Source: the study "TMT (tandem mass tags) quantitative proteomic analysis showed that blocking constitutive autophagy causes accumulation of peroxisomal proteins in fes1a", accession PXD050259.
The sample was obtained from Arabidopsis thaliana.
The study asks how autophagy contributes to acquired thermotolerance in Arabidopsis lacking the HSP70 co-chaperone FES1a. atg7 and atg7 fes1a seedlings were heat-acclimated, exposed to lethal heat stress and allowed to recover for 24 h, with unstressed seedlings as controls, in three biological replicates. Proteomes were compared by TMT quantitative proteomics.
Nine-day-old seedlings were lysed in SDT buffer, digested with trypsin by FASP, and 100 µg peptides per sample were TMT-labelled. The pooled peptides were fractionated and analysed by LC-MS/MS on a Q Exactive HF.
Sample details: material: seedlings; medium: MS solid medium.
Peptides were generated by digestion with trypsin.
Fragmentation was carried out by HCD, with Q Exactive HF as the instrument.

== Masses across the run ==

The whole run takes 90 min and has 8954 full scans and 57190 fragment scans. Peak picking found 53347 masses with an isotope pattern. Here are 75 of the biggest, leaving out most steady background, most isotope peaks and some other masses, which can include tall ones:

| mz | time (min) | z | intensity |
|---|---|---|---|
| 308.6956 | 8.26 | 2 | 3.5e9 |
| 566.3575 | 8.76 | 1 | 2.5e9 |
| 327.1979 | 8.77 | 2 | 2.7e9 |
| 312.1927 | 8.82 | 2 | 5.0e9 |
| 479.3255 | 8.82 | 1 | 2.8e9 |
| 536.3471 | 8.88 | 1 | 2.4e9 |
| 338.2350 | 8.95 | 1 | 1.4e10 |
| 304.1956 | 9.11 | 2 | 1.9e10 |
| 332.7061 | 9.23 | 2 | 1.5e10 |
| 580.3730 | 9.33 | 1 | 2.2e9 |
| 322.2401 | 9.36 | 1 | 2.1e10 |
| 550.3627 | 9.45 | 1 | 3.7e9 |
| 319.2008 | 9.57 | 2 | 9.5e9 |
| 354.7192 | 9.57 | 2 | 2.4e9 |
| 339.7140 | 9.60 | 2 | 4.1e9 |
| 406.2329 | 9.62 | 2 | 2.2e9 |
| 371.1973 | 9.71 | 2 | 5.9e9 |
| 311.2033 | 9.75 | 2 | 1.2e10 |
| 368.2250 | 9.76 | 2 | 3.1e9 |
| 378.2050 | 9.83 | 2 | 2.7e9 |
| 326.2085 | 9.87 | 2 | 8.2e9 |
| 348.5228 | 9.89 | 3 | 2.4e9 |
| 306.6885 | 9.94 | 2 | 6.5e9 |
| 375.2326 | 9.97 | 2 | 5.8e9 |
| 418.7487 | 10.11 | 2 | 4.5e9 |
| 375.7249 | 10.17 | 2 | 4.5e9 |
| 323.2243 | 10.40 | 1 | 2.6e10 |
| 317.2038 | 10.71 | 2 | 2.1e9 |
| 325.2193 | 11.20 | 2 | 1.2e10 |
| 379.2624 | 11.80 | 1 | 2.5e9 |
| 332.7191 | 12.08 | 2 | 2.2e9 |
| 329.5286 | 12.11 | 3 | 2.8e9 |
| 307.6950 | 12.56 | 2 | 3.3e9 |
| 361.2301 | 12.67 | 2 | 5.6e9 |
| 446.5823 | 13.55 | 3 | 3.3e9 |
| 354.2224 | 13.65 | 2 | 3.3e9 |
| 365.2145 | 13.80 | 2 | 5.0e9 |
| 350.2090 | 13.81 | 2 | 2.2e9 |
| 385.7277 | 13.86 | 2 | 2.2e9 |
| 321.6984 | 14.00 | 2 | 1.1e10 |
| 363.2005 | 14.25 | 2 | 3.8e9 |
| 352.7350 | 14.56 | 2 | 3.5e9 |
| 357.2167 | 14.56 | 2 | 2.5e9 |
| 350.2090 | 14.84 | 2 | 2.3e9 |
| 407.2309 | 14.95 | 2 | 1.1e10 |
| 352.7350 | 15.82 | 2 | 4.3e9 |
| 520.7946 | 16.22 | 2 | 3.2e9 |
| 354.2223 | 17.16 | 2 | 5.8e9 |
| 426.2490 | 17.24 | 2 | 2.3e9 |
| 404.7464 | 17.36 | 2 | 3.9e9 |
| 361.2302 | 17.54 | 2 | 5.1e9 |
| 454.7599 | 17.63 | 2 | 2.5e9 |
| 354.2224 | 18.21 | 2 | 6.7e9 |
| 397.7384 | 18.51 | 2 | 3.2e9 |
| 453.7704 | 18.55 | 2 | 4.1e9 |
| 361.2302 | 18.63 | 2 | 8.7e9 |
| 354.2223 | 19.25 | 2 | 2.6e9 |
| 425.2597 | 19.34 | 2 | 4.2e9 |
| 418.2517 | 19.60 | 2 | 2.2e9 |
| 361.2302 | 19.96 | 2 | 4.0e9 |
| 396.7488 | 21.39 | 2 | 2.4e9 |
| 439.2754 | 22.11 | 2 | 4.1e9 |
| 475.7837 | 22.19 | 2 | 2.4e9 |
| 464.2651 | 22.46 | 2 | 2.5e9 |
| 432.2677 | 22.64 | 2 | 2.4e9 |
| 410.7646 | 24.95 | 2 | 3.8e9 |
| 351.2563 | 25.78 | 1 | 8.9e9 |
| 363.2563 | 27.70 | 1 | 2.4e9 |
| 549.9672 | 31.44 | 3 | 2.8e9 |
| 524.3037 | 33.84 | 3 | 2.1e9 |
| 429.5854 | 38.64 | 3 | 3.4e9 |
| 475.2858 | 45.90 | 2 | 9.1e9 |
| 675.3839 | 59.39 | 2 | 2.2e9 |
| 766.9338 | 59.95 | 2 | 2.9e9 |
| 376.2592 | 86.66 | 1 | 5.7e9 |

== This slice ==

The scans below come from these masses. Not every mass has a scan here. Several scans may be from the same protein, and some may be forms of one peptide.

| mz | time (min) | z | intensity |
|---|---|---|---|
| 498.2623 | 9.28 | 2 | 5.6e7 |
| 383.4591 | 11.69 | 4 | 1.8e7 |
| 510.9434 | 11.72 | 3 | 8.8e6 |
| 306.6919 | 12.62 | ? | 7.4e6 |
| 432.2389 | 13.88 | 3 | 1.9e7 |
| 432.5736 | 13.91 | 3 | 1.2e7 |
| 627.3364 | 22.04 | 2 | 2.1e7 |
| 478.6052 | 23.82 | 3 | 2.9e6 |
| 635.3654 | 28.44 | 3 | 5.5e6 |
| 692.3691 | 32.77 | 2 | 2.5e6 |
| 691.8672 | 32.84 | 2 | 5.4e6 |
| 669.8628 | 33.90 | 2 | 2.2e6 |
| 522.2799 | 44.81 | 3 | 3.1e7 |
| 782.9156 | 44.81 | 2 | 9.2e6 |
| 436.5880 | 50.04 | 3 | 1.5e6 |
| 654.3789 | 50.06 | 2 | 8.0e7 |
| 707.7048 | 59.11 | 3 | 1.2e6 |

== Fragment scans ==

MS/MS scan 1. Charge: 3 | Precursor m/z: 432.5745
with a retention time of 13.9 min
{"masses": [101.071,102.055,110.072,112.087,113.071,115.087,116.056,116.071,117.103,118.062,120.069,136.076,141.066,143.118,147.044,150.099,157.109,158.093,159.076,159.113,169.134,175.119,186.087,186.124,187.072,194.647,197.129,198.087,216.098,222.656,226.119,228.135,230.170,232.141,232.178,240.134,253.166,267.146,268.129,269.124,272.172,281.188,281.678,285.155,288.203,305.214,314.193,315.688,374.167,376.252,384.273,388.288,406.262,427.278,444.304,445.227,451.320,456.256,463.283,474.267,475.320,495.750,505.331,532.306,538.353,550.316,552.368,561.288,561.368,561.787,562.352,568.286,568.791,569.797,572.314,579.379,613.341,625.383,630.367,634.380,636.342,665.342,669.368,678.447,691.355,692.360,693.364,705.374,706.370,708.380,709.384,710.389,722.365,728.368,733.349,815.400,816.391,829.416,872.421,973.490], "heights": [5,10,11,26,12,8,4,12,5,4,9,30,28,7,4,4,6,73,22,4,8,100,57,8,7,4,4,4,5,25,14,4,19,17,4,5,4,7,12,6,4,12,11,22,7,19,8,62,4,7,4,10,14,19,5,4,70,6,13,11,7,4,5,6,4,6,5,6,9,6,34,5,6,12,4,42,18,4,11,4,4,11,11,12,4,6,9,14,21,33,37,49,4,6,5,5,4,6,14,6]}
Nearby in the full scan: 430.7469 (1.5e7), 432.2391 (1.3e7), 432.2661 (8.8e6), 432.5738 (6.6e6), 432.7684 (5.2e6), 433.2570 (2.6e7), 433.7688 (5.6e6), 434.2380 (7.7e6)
Leading candidate: (+304.21)-TGSDGEIRR with an M+1 precursor, probability 99%
Peak annotations: 102.055 immonium E, 112.087 immonium R-NH3, 157.109 y1-H2O+, 158.093 y1-NH3+, 175.119 y1+, 222.656 y3++, 305.214 whole tag, 314.193 y2-NH3+, 315.688 y5++, 406.262 b1+, 427.278 y3-NH3+, 444.304 y3+, 445.227 y8++, 456.256 internal GEIR, 463.283 b2+, 532.306 b3-H2O+, 550.316 b3+, 613.341 y5-NH3+, 630.367 y5+, 665.342 b4+, 722.365 b5+, 728.368 y6-NH3+, 815.400 y7-NH3+, 872.421 y8-NH3+

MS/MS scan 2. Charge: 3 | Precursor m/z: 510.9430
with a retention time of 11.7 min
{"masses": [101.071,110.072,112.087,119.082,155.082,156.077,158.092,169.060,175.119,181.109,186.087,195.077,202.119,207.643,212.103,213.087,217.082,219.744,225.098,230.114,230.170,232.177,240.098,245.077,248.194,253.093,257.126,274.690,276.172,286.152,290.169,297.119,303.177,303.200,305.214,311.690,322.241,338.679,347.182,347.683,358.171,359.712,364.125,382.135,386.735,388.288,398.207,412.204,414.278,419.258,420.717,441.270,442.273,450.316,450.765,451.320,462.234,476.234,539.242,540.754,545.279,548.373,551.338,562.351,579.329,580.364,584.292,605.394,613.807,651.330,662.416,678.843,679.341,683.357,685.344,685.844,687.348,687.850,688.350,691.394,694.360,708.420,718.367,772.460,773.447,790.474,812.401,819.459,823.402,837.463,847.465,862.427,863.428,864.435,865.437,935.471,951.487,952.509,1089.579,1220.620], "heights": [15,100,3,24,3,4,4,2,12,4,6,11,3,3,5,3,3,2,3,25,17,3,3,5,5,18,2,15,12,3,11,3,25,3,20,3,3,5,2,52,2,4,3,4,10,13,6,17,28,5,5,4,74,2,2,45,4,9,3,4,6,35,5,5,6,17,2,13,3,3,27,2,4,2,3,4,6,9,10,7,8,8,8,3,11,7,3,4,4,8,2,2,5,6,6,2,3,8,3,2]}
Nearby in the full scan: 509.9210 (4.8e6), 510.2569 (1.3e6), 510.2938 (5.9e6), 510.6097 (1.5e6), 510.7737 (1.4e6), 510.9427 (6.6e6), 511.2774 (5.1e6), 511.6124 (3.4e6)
Leading candidate: (+304.21)-HHDEQEK(+304.21), probability 99%
Peak annotations: 101.071 immonium Q, 110.072 immonium H, 217.082 internal DE-CO, 225.098 internal HD-CO, 245.077 internal DE, 253.093 internal HD, 290.169 b2++, 305.214 whole tag, 338.679 b3-H2O++, 347.683 b3++, 364.125 internal HDE-H2O, 382.135 internal HDE, 412.204 b4++, 414.278 a1+, 442.273 b1+, 451.320 y1+, 476.234 b5++, 540.754 b6++, 545.279 y6++, 551.338 a2+, 562.351 y2-H2O+, 579.329 b2+, 580.364 y2+, 691.394 y3-NH3+, 694.360 b3+, 708.420 y3+, 819.459 y4-H2O+, 823.402 b4+, 837.463 y4+, 935.471 y5-NH3+

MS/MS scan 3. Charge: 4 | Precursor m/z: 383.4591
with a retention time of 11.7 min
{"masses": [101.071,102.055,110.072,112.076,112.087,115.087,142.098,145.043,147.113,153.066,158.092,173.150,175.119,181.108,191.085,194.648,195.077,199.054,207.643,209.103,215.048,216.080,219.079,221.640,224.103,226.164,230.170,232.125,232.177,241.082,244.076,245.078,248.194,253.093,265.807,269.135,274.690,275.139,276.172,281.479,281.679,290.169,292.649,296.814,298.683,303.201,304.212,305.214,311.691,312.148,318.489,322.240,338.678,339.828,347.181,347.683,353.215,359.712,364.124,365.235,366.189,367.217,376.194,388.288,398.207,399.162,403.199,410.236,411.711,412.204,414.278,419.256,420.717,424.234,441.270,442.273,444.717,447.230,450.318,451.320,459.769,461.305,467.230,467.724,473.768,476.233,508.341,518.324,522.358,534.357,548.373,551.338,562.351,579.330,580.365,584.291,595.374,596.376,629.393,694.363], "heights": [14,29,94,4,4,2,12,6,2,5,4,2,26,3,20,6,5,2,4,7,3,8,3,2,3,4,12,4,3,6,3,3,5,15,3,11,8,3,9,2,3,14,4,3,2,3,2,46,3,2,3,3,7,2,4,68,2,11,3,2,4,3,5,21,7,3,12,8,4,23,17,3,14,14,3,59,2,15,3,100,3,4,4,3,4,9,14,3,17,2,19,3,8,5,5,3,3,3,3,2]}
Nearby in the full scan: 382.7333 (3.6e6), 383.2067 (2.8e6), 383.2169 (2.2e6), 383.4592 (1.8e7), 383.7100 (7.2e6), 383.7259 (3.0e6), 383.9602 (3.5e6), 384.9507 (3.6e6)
Same neutral mass as scan 2, at another charge and at about the same time. Recurring here: scan 2's b2+, b2++, b3+, b3++, b4++, b5++, y1+ and y2+.
Leading candidate: (+304.21)-HHDEQEK(+304.21), probability 95%
Peak annotations: 101.071 immonium Q, 102.055 immonium E, 110.072 immonium H, 221.640 b1++, 226.164 y1++, 232.125 b3+++, 245.078 internal DE, 253.093 internal HD, 275.139 b4+++, 281.679 y2-H2O++, 290.169 b2++, 305.214 whole tag, 338.678 b3-H2O++, 347.683 b3++, 403.199 b4-H2O++, 412.204 b4++, 414.278 a1+, 442.273 b1+, 451.320 y1+, 467.230 b5-H2O++, 467.724 b5-NH3++, 476.233 b5++, 551.338 a2+, 562.351 y2-H2O+, 579.330 b2+, 580.365 y2+, 694.363 b3+

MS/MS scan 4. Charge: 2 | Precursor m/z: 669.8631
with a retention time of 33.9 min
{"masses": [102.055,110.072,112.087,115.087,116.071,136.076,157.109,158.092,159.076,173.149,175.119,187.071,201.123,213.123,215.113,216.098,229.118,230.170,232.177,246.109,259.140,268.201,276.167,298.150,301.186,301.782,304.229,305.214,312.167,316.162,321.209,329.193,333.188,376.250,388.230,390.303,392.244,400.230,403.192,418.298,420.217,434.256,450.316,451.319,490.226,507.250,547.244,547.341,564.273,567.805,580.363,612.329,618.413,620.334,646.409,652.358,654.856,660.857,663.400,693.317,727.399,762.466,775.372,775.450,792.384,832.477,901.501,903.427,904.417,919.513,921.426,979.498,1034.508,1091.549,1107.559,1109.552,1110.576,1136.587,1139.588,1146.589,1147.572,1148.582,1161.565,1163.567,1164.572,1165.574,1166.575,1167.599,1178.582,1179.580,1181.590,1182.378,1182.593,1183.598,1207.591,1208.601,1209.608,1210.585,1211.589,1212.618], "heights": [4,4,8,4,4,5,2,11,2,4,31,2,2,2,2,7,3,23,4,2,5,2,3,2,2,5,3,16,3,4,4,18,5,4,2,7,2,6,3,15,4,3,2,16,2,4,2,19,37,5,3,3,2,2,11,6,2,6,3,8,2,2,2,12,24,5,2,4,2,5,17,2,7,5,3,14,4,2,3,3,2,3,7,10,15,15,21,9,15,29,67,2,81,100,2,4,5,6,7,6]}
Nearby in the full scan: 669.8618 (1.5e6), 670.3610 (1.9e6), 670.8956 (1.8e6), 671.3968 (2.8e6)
Leading candidate: (+304.21)-LEVEGSSGTR, probability 99%
Peak annotations: 102.055 immonium E, 112.087 immonium R-NH3, 157.109 y1-H2O+, 158.092 y1-NH3+, 175.119 y1+, 246.109 internal SGT, 259.140 y2-NH3+, 276.167 y2+, 305.214 whole tag, 316.162 y3-NH3+, 333.188 y3+, 390.303 a1+, 403.192 y4-NH3+, 418.298 b1+, 420.217 y4+, 490.226 y5-NH3+, 507.250 y5+, 547.244 y6-NH3+, 547.341 b2+, 564.273 y6+, 618.413 a3+, 646.409 b3+, 660.857 precursor-H2O++, 693.317 y7+, 775.450 b4+, 792.384 y8+, 832.477 b5+, 901.501 b6-H2O+, 919.513 b6+, 921.426 y9+, 1146.589 b9-H2O+

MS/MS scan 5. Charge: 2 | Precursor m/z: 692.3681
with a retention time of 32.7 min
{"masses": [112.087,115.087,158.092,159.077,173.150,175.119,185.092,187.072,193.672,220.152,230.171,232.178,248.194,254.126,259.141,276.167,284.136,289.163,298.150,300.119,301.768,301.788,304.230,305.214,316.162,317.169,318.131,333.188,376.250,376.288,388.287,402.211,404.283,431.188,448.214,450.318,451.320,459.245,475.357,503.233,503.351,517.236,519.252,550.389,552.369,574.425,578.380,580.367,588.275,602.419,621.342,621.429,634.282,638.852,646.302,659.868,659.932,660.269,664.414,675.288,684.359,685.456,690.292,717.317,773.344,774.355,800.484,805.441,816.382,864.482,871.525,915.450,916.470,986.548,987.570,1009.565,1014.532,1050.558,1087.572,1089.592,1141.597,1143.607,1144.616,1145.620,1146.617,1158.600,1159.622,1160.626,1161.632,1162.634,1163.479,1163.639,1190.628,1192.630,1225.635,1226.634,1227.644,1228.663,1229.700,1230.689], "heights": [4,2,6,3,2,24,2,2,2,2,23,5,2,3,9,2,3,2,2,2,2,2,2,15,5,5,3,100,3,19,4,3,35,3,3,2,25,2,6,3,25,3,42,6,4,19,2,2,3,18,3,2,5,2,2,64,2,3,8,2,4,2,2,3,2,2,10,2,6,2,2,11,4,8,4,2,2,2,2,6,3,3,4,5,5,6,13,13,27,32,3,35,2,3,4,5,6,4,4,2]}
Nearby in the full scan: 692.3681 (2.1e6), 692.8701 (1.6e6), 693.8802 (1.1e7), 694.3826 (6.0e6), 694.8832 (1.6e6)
Leading candidate: (+304.21)-VVVM(+15.99)DADGTR with an M+1 precursor, probability 99%
Peak annotations: 112.087 immonium R-NH3, 158.092 y1-NH3+, 159.077 internal GT, 175.119 y1+, 187.072 internal DA, 259.141 y2-NH3+, 276.167 y2+, 305.214 whole tag, 316.162 y3-NH3+, 333.188 y3+, 376.288 a1+, 404.283 b1+, 431.188 y4-NH3+, 448.214 y4+, 475.357 a2+, 503.351 b2+, 519.252 y5+, 574.425 a3+, 602.419 b3+, 634.282 y6+, 659.868 precursor-CH4SO++, 685.456 b4-CH4SO+, 717.317 y7-CH4SO+, 800.484 b5-CH4SO+, 816.382 y8-CH4SO+, 864.482 b5+, 871.525 b6-CH4SO+, 915.450 y9-CH4SO+, 986.548 b7-CH4SO+, 1144.616 b9-CH4SO+, 1145.620 b9-CH4SO+ isotope, 1146.617 b9-CH4SO+ 2nd isotope

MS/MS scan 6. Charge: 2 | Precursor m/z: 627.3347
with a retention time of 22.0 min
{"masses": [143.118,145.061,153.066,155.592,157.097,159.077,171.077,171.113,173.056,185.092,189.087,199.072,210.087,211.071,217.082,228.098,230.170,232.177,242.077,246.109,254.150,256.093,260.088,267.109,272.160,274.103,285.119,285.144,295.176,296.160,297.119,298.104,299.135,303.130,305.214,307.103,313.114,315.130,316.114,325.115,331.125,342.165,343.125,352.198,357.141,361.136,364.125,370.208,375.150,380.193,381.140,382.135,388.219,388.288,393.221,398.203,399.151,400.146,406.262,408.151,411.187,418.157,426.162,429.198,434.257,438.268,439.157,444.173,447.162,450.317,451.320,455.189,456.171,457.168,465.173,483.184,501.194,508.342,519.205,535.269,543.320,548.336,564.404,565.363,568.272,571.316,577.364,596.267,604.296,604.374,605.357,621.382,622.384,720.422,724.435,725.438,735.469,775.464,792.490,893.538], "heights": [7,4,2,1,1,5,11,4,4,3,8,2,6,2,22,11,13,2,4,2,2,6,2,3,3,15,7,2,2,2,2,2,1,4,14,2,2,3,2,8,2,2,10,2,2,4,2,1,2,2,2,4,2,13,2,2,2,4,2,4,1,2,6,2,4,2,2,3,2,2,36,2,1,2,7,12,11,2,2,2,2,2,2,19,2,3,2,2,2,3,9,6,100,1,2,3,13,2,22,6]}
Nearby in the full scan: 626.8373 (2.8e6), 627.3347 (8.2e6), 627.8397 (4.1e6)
Leading candidate: TDGSTGIGNK(+304.21), probability 99%
Peak annotations: 143.118 internal GI-CO, 145.061 internal GS, 159.077 internal TG, 171.113 internal GI, 173.056 internal DG, 189.087 a2+, 199.072 b2-H2O+, 217.082 b2+, 242.077 internal DGS-H2O, 246.109 a3+, 254.150 internal TGI-H2O, 256.093 b3-H2O+, 260.088 internal DGS, 272.160 internal TGI, 274.103 b3+, 303.130 internal GSTG, 305.214 whole tag, 343.125 b4-H2O+, 361.136 b4+, 438.268 y6-H2O++, 444.173 b5-H2O+, 451.320 y1+, 501.194 b6-H2O+, 519.205 b6+, 548.336 y2-NH3+, 565.363 y2+, 604.374 y3-H2O+, 605.357 y3-NH3+, 622.384 y3+, 735.469 y4+, 775.464 y5-NH3+, 792.490 y5+, 893.538 y6+

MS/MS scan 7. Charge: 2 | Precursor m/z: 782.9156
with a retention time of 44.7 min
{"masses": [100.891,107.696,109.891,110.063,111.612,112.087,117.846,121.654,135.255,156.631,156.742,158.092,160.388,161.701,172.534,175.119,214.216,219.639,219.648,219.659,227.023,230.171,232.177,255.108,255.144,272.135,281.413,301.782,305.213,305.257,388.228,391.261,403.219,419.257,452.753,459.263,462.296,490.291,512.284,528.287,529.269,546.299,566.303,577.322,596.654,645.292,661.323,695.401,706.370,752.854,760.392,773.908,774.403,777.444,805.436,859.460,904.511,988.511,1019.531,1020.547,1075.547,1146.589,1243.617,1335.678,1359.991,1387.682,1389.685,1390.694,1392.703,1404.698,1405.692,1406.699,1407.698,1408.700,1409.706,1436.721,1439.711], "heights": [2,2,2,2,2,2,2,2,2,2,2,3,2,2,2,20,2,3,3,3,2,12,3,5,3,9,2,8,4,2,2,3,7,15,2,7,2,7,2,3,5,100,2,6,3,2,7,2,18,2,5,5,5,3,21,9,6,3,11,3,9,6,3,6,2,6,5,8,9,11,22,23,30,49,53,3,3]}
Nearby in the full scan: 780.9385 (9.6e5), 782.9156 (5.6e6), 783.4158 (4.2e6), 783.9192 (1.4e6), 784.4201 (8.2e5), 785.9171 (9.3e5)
Leading candidate: (+304.21)-NASEVVDSAVNR, probability 99%
Peak annotations: 112.087 immonium R-NH3, 158.092 y1-NH3+, 175.119 y1+, 272.135 y2-NH3+, 305.213 whole tag, 388.228 y3+, 391.261 a1+, 419.257 b1+, 459.263 y4+, 462.296 a2+, 490.291 b2+, 528.287 y5-H2O+, 529.269 y5-NH3+, 546.299 y5+, 577.322 b3+, 661.323 y6+, 706.370 b4+, 760.392 y7+, 773.908 precursor-H2O++, 774.403 precursor-NH3++, 777.444 a5+, 805.436 b5+, 859.460 y8+, 904.511 b6+, 988.511 y9+, 1019.531 b7+, 1075.547 y10+, 1146.589 y11+, 1390.694 b11+

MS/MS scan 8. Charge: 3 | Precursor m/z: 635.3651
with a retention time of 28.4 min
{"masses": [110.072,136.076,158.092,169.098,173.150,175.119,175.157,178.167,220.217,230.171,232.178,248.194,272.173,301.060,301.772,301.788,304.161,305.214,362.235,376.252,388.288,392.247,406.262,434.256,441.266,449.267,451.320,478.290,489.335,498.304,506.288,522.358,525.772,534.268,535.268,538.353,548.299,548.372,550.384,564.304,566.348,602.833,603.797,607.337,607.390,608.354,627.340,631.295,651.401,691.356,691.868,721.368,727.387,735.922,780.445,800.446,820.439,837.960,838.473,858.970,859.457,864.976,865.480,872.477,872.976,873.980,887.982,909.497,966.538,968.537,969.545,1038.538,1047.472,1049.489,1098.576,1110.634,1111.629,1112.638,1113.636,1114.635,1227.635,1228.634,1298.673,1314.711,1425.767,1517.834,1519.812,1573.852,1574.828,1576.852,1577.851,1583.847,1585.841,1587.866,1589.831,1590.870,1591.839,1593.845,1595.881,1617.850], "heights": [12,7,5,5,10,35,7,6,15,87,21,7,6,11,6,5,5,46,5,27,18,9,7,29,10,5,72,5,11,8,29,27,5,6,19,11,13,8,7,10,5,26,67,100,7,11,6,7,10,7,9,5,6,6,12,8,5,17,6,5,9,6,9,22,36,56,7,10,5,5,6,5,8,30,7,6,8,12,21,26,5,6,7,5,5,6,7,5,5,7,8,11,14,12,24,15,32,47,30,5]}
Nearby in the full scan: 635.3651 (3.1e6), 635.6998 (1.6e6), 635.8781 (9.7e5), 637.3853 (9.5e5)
Leading candidate: (+304.21)-EK(+304.21)EEEEAK(+304.21), probability 90%
Peak annotations: 305.214 whole tag, 406.262 a1+, 434.256 b1+, 451.320 y1+, 498.304 b3++, 522.358 y2+, 627.340 b5++, 651.401 y3+, 691.868 b6++, 727.387 b7++, 735.922 y7++, 780.445 y4+, 909.497 y5+, 1038.538 y6+

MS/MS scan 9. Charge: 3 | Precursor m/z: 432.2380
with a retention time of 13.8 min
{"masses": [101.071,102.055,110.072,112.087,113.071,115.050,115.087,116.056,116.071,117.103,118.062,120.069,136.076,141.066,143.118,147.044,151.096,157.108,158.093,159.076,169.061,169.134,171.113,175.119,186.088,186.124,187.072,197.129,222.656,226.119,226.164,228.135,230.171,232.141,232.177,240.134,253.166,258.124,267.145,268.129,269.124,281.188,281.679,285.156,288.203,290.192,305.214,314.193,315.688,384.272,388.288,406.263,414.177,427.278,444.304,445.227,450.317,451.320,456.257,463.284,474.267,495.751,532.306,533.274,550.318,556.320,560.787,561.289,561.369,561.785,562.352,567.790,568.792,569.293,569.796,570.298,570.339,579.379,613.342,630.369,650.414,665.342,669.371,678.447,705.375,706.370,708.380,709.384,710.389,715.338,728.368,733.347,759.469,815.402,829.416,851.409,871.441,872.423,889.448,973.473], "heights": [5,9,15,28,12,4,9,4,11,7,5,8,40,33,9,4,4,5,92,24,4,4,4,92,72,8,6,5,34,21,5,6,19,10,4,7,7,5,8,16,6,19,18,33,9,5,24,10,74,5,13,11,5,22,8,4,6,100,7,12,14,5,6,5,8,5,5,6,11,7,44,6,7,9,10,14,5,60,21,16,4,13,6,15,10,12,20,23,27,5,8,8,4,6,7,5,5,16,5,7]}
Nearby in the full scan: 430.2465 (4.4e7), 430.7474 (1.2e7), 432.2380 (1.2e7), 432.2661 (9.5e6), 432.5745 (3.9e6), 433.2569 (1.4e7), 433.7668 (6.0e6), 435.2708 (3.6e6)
Leading candidate: (+304.21)-TGSDGEIRR, probability 99%
Peak annotations: 102.055 immonium E, 112.087 immonium R-NH3, 157.108 y1-H2O+, 158.093 y1-NH3+, 175.119 y1+, 222.656 y3++, 305.214 whole tag, 314.193 y2-NH3+, 315.688 y5++, 406.263 b1+, 427.278 y3-NH3+, 444.304 y3+, 445.227 y8++, 456.257 internal GEIR, 463.284 b2+, 532.306 b3-H2O+, 550.318 b3+, 556.320 y4-NH3+, 613.342 y5-NH3+, 630.369 y5+, 665.342 b4+, 728.368 y6-NH3+, 815.402 y7-NH3+, 851.409 b6+, 871.441 y8-H2O+, 872.423 y8-NH3+, 889.448 y8+

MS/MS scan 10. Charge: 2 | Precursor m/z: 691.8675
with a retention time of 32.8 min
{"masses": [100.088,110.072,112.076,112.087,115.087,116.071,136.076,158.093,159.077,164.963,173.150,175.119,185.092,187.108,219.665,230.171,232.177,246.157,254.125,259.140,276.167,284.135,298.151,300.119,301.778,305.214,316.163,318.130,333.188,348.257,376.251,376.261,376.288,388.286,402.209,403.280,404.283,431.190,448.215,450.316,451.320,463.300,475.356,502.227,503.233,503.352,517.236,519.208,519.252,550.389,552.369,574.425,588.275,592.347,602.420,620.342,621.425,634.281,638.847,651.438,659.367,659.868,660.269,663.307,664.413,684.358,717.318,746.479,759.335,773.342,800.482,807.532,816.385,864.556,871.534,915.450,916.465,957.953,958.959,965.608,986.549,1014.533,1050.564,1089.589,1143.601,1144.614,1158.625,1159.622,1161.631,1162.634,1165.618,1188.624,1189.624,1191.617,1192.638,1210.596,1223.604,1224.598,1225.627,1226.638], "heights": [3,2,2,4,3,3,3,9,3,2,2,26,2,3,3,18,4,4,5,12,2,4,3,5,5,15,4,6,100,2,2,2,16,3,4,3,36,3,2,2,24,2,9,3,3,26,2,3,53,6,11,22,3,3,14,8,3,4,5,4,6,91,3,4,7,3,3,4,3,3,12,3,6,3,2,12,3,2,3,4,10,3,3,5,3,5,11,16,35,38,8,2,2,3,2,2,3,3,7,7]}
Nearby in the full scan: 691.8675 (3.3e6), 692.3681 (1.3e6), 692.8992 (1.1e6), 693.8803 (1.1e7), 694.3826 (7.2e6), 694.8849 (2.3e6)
Leading candidate: (+304.21)-VVVM(+15.99)DADGTR, probability 99%
Peak annotations: 112.087 immonium R-NH3, 158.093 y1-NH3+, 175.119 y1+, 259.140 y2-NH3+, 276.167 y2+, 305.214 whole tag, 316.163 y3-NH3+, 333.188 y3+, 376.288 a1+, 404.283 b1+, 431.190 y4-NH3+, 448.215 y4+, 475.356 a2+, 502.227 y5-NH3+, 503.352 b2+, 519.252 y5+, 574.425 a3+, 602.420 b3+, 634.281 y6+, 659.868 precursor-CH4SO++, 717.318 y7-CH4SO+, 800.482 b5-CH4SO+, 816.385 y8-CH4SO+, 915.450 y9-CH4SO+, 986.549 b7-CH4SO+, 1144.614 b9-CH4SO+

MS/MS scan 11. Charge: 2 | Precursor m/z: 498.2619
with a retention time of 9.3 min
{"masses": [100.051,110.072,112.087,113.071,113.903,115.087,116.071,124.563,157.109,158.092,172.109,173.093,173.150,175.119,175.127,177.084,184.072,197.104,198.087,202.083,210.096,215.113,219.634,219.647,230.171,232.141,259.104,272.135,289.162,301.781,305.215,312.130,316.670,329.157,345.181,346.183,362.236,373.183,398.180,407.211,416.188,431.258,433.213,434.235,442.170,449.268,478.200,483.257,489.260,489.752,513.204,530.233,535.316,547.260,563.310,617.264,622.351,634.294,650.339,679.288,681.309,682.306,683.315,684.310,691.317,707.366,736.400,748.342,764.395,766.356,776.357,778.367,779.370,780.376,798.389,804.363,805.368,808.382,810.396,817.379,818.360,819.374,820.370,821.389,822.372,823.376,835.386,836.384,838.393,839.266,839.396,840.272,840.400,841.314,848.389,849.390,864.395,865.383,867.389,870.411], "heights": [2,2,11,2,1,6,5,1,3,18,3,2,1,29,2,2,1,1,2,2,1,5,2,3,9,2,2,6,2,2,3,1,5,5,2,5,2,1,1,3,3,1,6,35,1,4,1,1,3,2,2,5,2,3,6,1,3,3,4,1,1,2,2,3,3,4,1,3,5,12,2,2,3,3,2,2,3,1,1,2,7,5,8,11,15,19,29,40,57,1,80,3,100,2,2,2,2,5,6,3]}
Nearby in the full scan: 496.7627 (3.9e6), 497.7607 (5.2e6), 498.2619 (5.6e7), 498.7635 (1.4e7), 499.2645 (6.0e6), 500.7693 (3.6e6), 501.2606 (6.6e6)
Leading candidate: (+304.21)-GSNSGGGR, probability 99%
Peak annotations: 112.087 immonium R-NH3, 157.109 y1-H2O+, 158.092 y1-NH3+, 175.119 y1+, 215.113 y2-NH3+, 232.141 y2+, 272.135 y3-NH3+, 289.162 y3+, 305.215 whole tag, 329.157 y4-NH3+, 346.183 y4+, 362.236 b1+, 416.188 y5-NH3+, 431.258 b2-H2O+, 433.213 y5+, 449.268 b2+, 489.260 precursor-H2O++, 489.752 precursor-NH3++, 530.233 y6-NH3+, 535.316 a3+, 547.260 y6+, 563.310 b3+, 617.264 y7-NH3+, 622.351 a4+, 634.294 y7+, 650.339 b4+, 707.366 b5+, 764.395 b6+

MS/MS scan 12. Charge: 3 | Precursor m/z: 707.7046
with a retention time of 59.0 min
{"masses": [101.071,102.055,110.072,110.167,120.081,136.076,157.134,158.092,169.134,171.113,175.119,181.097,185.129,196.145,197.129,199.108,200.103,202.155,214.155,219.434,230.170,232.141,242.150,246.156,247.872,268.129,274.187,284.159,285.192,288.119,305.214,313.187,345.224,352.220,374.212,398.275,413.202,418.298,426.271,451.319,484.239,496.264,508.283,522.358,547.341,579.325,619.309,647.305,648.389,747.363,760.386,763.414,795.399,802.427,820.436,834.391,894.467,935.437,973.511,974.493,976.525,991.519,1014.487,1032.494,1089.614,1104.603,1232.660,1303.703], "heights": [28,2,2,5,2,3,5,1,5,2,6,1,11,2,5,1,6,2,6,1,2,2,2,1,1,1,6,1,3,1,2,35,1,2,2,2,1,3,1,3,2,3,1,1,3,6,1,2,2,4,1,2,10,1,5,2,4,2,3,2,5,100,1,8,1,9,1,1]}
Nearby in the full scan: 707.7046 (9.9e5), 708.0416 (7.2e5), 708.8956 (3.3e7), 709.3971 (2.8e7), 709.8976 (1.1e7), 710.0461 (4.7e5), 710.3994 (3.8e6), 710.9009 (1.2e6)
Leading candidate: (+304.21)-LETN(+0.98)GVGLPTSPSSSDVR, probability 90%
Peak annotations: 102.055 immonium E, 158.092 y1-NH3+, 175.119 y1+, 274.187 y2+, 305.214 whole tag, 418.298 b1+, 547.341 b2+, 648.389 b3+, 747.363 y7+, 763.414 b4+, 802.427 b5-H2O+, 820.436 b5+, 834.391 y8+, 935.437 y9+, 976.525 b7+, 1014.487 y10-H2O+, 1032.494 y10+, 1089.614 b8+

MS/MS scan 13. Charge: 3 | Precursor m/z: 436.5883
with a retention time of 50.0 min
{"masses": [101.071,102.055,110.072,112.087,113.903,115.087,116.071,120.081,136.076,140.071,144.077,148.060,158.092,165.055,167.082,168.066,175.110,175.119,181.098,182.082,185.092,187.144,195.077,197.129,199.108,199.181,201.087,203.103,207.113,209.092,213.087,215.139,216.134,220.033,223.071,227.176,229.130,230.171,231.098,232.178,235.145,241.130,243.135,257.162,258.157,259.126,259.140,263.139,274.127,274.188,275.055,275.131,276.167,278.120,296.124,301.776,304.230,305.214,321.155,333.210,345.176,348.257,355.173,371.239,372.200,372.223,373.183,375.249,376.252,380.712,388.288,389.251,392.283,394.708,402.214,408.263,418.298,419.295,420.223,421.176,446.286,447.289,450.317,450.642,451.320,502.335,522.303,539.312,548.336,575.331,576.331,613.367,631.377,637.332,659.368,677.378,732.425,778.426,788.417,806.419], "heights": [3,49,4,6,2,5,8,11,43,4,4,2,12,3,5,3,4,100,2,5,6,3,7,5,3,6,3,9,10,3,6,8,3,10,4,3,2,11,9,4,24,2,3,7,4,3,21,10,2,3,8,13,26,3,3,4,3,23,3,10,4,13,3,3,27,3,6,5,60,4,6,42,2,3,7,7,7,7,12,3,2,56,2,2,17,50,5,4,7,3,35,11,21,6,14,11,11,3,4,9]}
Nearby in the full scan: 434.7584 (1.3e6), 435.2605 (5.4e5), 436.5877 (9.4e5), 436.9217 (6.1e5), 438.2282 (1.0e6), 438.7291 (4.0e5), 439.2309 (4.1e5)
Leading candidate: (+304.21)-AAETELLTR, probability 99%
Peak annotations: 102.055 immonium E, 112.087 immonium R-NH3, 158.092 y1-NH3+, 175.119 y1+, 187.144 internal LT-CO, 197.129 internal LT-H2O, 199.181 internal LL-CO, 201.087 internal AE, 203.103 internal ET-CO, 213.087 internal ET-H2O, 215.139 internal LT, 227.176 internal LL, 231.098 internal ET, 243.135 internal EL, 258.157 y2-H2O+, 259.140 y2-NH3+, 276.167 y2+, 305.214 whole tag, 348.257 a1+, 371.239 y3-H2O+, 372.223 y3-NH3+, 376.252 b1+, 389.251 y3+, 419.295 a2+, 447.289 b2+, 502.335 y4+, 548.336 a3+, 576.331 b3+, 613.367 y5-H2O+, 631.377 y5+, 659.368 b4-H2O+, 677.378 b4+, 732.425 y6+, 778.426 a5+, 788.417 b5-H2O+, 806.419 b5+

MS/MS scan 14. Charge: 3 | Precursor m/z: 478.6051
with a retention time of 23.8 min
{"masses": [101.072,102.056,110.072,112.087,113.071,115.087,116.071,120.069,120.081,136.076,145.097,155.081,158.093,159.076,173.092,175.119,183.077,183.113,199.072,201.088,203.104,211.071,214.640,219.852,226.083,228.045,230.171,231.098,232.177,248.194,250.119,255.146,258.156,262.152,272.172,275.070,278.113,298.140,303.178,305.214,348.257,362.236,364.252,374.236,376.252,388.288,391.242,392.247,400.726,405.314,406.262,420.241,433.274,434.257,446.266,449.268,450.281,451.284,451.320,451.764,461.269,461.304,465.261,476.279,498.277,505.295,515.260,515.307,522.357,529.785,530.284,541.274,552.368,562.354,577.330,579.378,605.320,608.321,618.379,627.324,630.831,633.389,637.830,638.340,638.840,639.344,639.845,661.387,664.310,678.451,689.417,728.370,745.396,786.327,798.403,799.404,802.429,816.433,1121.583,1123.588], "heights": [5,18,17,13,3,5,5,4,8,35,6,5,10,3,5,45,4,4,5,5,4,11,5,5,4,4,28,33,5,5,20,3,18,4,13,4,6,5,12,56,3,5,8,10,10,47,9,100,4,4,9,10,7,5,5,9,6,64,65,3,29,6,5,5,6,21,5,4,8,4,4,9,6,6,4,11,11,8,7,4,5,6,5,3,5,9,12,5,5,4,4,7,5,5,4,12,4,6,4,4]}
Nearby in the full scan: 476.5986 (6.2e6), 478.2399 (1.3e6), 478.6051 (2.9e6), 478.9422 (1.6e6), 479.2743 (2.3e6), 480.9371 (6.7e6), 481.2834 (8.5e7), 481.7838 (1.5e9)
Leading candidate: (+304.21)-AEIATESRPR, probability 99%
Peak annotations: 102.056 immonium E, 112.087 immonium R-NH3, 158.093 y1-NH3+, 175.119 y1+, 214.640 y3++, 255.146 y2-NH3+, 258.156 y4++, 272.172 y2+, 305.214 whole tag, 348.257 a1+, 376.252 b1+, 465.261 y8++, 498.277 y4-NH3+, 505.295 b2+, 515.307 y4+, 529.785 y9++, 530.284 y9++ isotope, 618.379 b3+, 627.324 y5-NH3+, 689.417 b4+, 728.370 y6-NH3+, 745.396 y6+, 799.404 y7-NH3+, 816.433 y7+

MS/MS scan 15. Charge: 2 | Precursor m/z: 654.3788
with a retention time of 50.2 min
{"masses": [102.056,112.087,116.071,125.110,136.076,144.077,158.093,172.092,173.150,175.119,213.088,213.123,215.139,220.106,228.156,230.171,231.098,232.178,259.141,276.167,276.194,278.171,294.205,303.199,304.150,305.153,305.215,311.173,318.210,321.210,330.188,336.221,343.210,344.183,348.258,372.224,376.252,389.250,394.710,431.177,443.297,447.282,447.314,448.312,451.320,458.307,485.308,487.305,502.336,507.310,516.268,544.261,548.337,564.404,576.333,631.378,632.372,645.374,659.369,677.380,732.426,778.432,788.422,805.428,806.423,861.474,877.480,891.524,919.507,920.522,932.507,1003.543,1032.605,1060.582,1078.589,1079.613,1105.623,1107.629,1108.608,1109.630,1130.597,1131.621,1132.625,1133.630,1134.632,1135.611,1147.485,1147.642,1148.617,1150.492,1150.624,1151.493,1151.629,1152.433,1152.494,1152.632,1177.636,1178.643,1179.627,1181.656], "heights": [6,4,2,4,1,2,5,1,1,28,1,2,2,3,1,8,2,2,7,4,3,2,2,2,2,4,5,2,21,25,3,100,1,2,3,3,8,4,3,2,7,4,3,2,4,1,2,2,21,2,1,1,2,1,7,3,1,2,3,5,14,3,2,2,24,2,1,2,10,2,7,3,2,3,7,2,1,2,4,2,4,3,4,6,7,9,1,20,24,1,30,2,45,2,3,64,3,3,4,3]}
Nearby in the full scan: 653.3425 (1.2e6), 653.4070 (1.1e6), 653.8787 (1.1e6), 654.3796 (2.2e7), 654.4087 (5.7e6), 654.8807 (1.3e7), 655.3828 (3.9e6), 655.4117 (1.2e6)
The same neutral mass as scan 13, at another charge and at about the same time. Recurring here: that scan's b4+, b5+, y1+, y2+, y3+, y4+, y5+ and y6+.
Leading candidate: (+304.21)-AAETELLTR, probability 99%
Peak annotations: 102.056 immonium E, 112.087 immonium R-NH3, 158.093 y1-NH3+, 175.119 y1+, 259.141 y2-NH3+, 276.167 y2+, 305.215 whole tag, 344.183 internal TEL, 348.258 a1+, 372.224 y3-NH3+, 376.252 b1+, 389.250 y3+, 431.177 internal AETE, 485.308 y4-NH3+, 502.336 y4+, 548.337 a3+, 576.333 b3+, 631.378 y5+, 645.374 precursor-H2O++, 659.369 b4-H2O+, 677.380 b4+, 732.426 y6+, 778.432 a5+, 806.423 b5+, 861.474 y7+, 919.507 b6+, 932.507 y8+, 1133.630 b8+, 1134.632 b8+ isotope

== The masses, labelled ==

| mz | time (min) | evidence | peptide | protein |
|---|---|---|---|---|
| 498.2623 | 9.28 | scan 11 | (+304.21)-GSNSGGGR | PER69 |
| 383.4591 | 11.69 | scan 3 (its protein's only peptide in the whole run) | (+304.21)-HHDEQEK(+304.21) | T18B16.170 (rests on one peptide) |
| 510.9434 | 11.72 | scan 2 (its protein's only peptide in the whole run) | (+304.21)-HHDEQEK(+304.21) | T18B16.170 (rests on one peptide) |
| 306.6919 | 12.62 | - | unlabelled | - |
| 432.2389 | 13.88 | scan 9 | (+304.21)-TGSDGEIRR | PER69 (or a close relative) |
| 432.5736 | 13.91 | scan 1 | (+304.21)-TGSDGEIRR with an M+1 precursor | PER69 (or a close relative) |
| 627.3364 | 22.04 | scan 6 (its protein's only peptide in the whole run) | TDGSTGIGNK(+304.21) | RACK1B (rests on one peptide) |
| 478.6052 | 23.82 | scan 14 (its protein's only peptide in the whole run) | (+304.21)-AEIATESRPR | BFRUCT3 (rests on one peptide) |
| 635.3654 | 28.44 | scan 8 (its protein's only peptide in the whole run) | (+304.21)-EK(+304.21)EEEEAK(+304.21) | RTM2 (rests on one peptide) |
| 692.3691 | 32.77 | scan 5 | (+304.21)-VVVM(+15.99)DADGTR with an M+1 precursor | hypothetical protein (A0A7G2ESL0) |
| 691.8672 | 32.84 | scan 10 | (+304.21)-VVVM(+15.99)DADGTR | hypothetical protein (A0A7G2ESL0) |
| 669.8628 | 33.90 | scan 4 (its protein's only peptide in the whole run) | (+304.21)-LEVEGSSGTR | DJ1C (rests on one peptide) |
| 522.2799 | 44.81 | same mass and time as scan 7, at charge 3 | (+304.21)-NASEVVDSAVNR | hypothetical protein (A0A7G2ESL0) |
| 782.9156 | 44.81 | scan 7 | (+304.21)-NASEVVDSAVNR | hypothetical protein (A0A7G2ESL0) |
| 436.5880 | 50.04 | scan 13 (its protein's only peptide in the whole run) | (+304.21)-AAETELLTR | Uncharacterized protein AT5g10730 (Q9FT59) (rests on one peptide) |
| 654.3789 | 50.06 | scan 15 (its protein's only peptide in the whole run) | (+304.21)-AAETELLTR | Uncharacterized protein AT5g10730 (Q9FT59) (rests on one peptide) |
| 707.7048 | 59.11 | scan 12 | (+304.21)-LETN(+0.98)GVGLPTSPSSSDVR | hypothetical protein (A0A7G2ESL0) |

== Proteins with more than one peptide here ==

- Scans 1, 9 and 11: 2 peptides of Peroxidase 69 (PER69, Q96511). These scans cover residues 28-35 and 317-325 of its 331 residues. 1 of the peptides could also come from a close relative.
- Scans 5, 7, 10 and 12: 3 peptides of hypothetical protein (AT9943_LOCUS14067, A0A7G2ESL0). These scans cover residues 210-221, 450-459 and 593-610 of its 717 residues.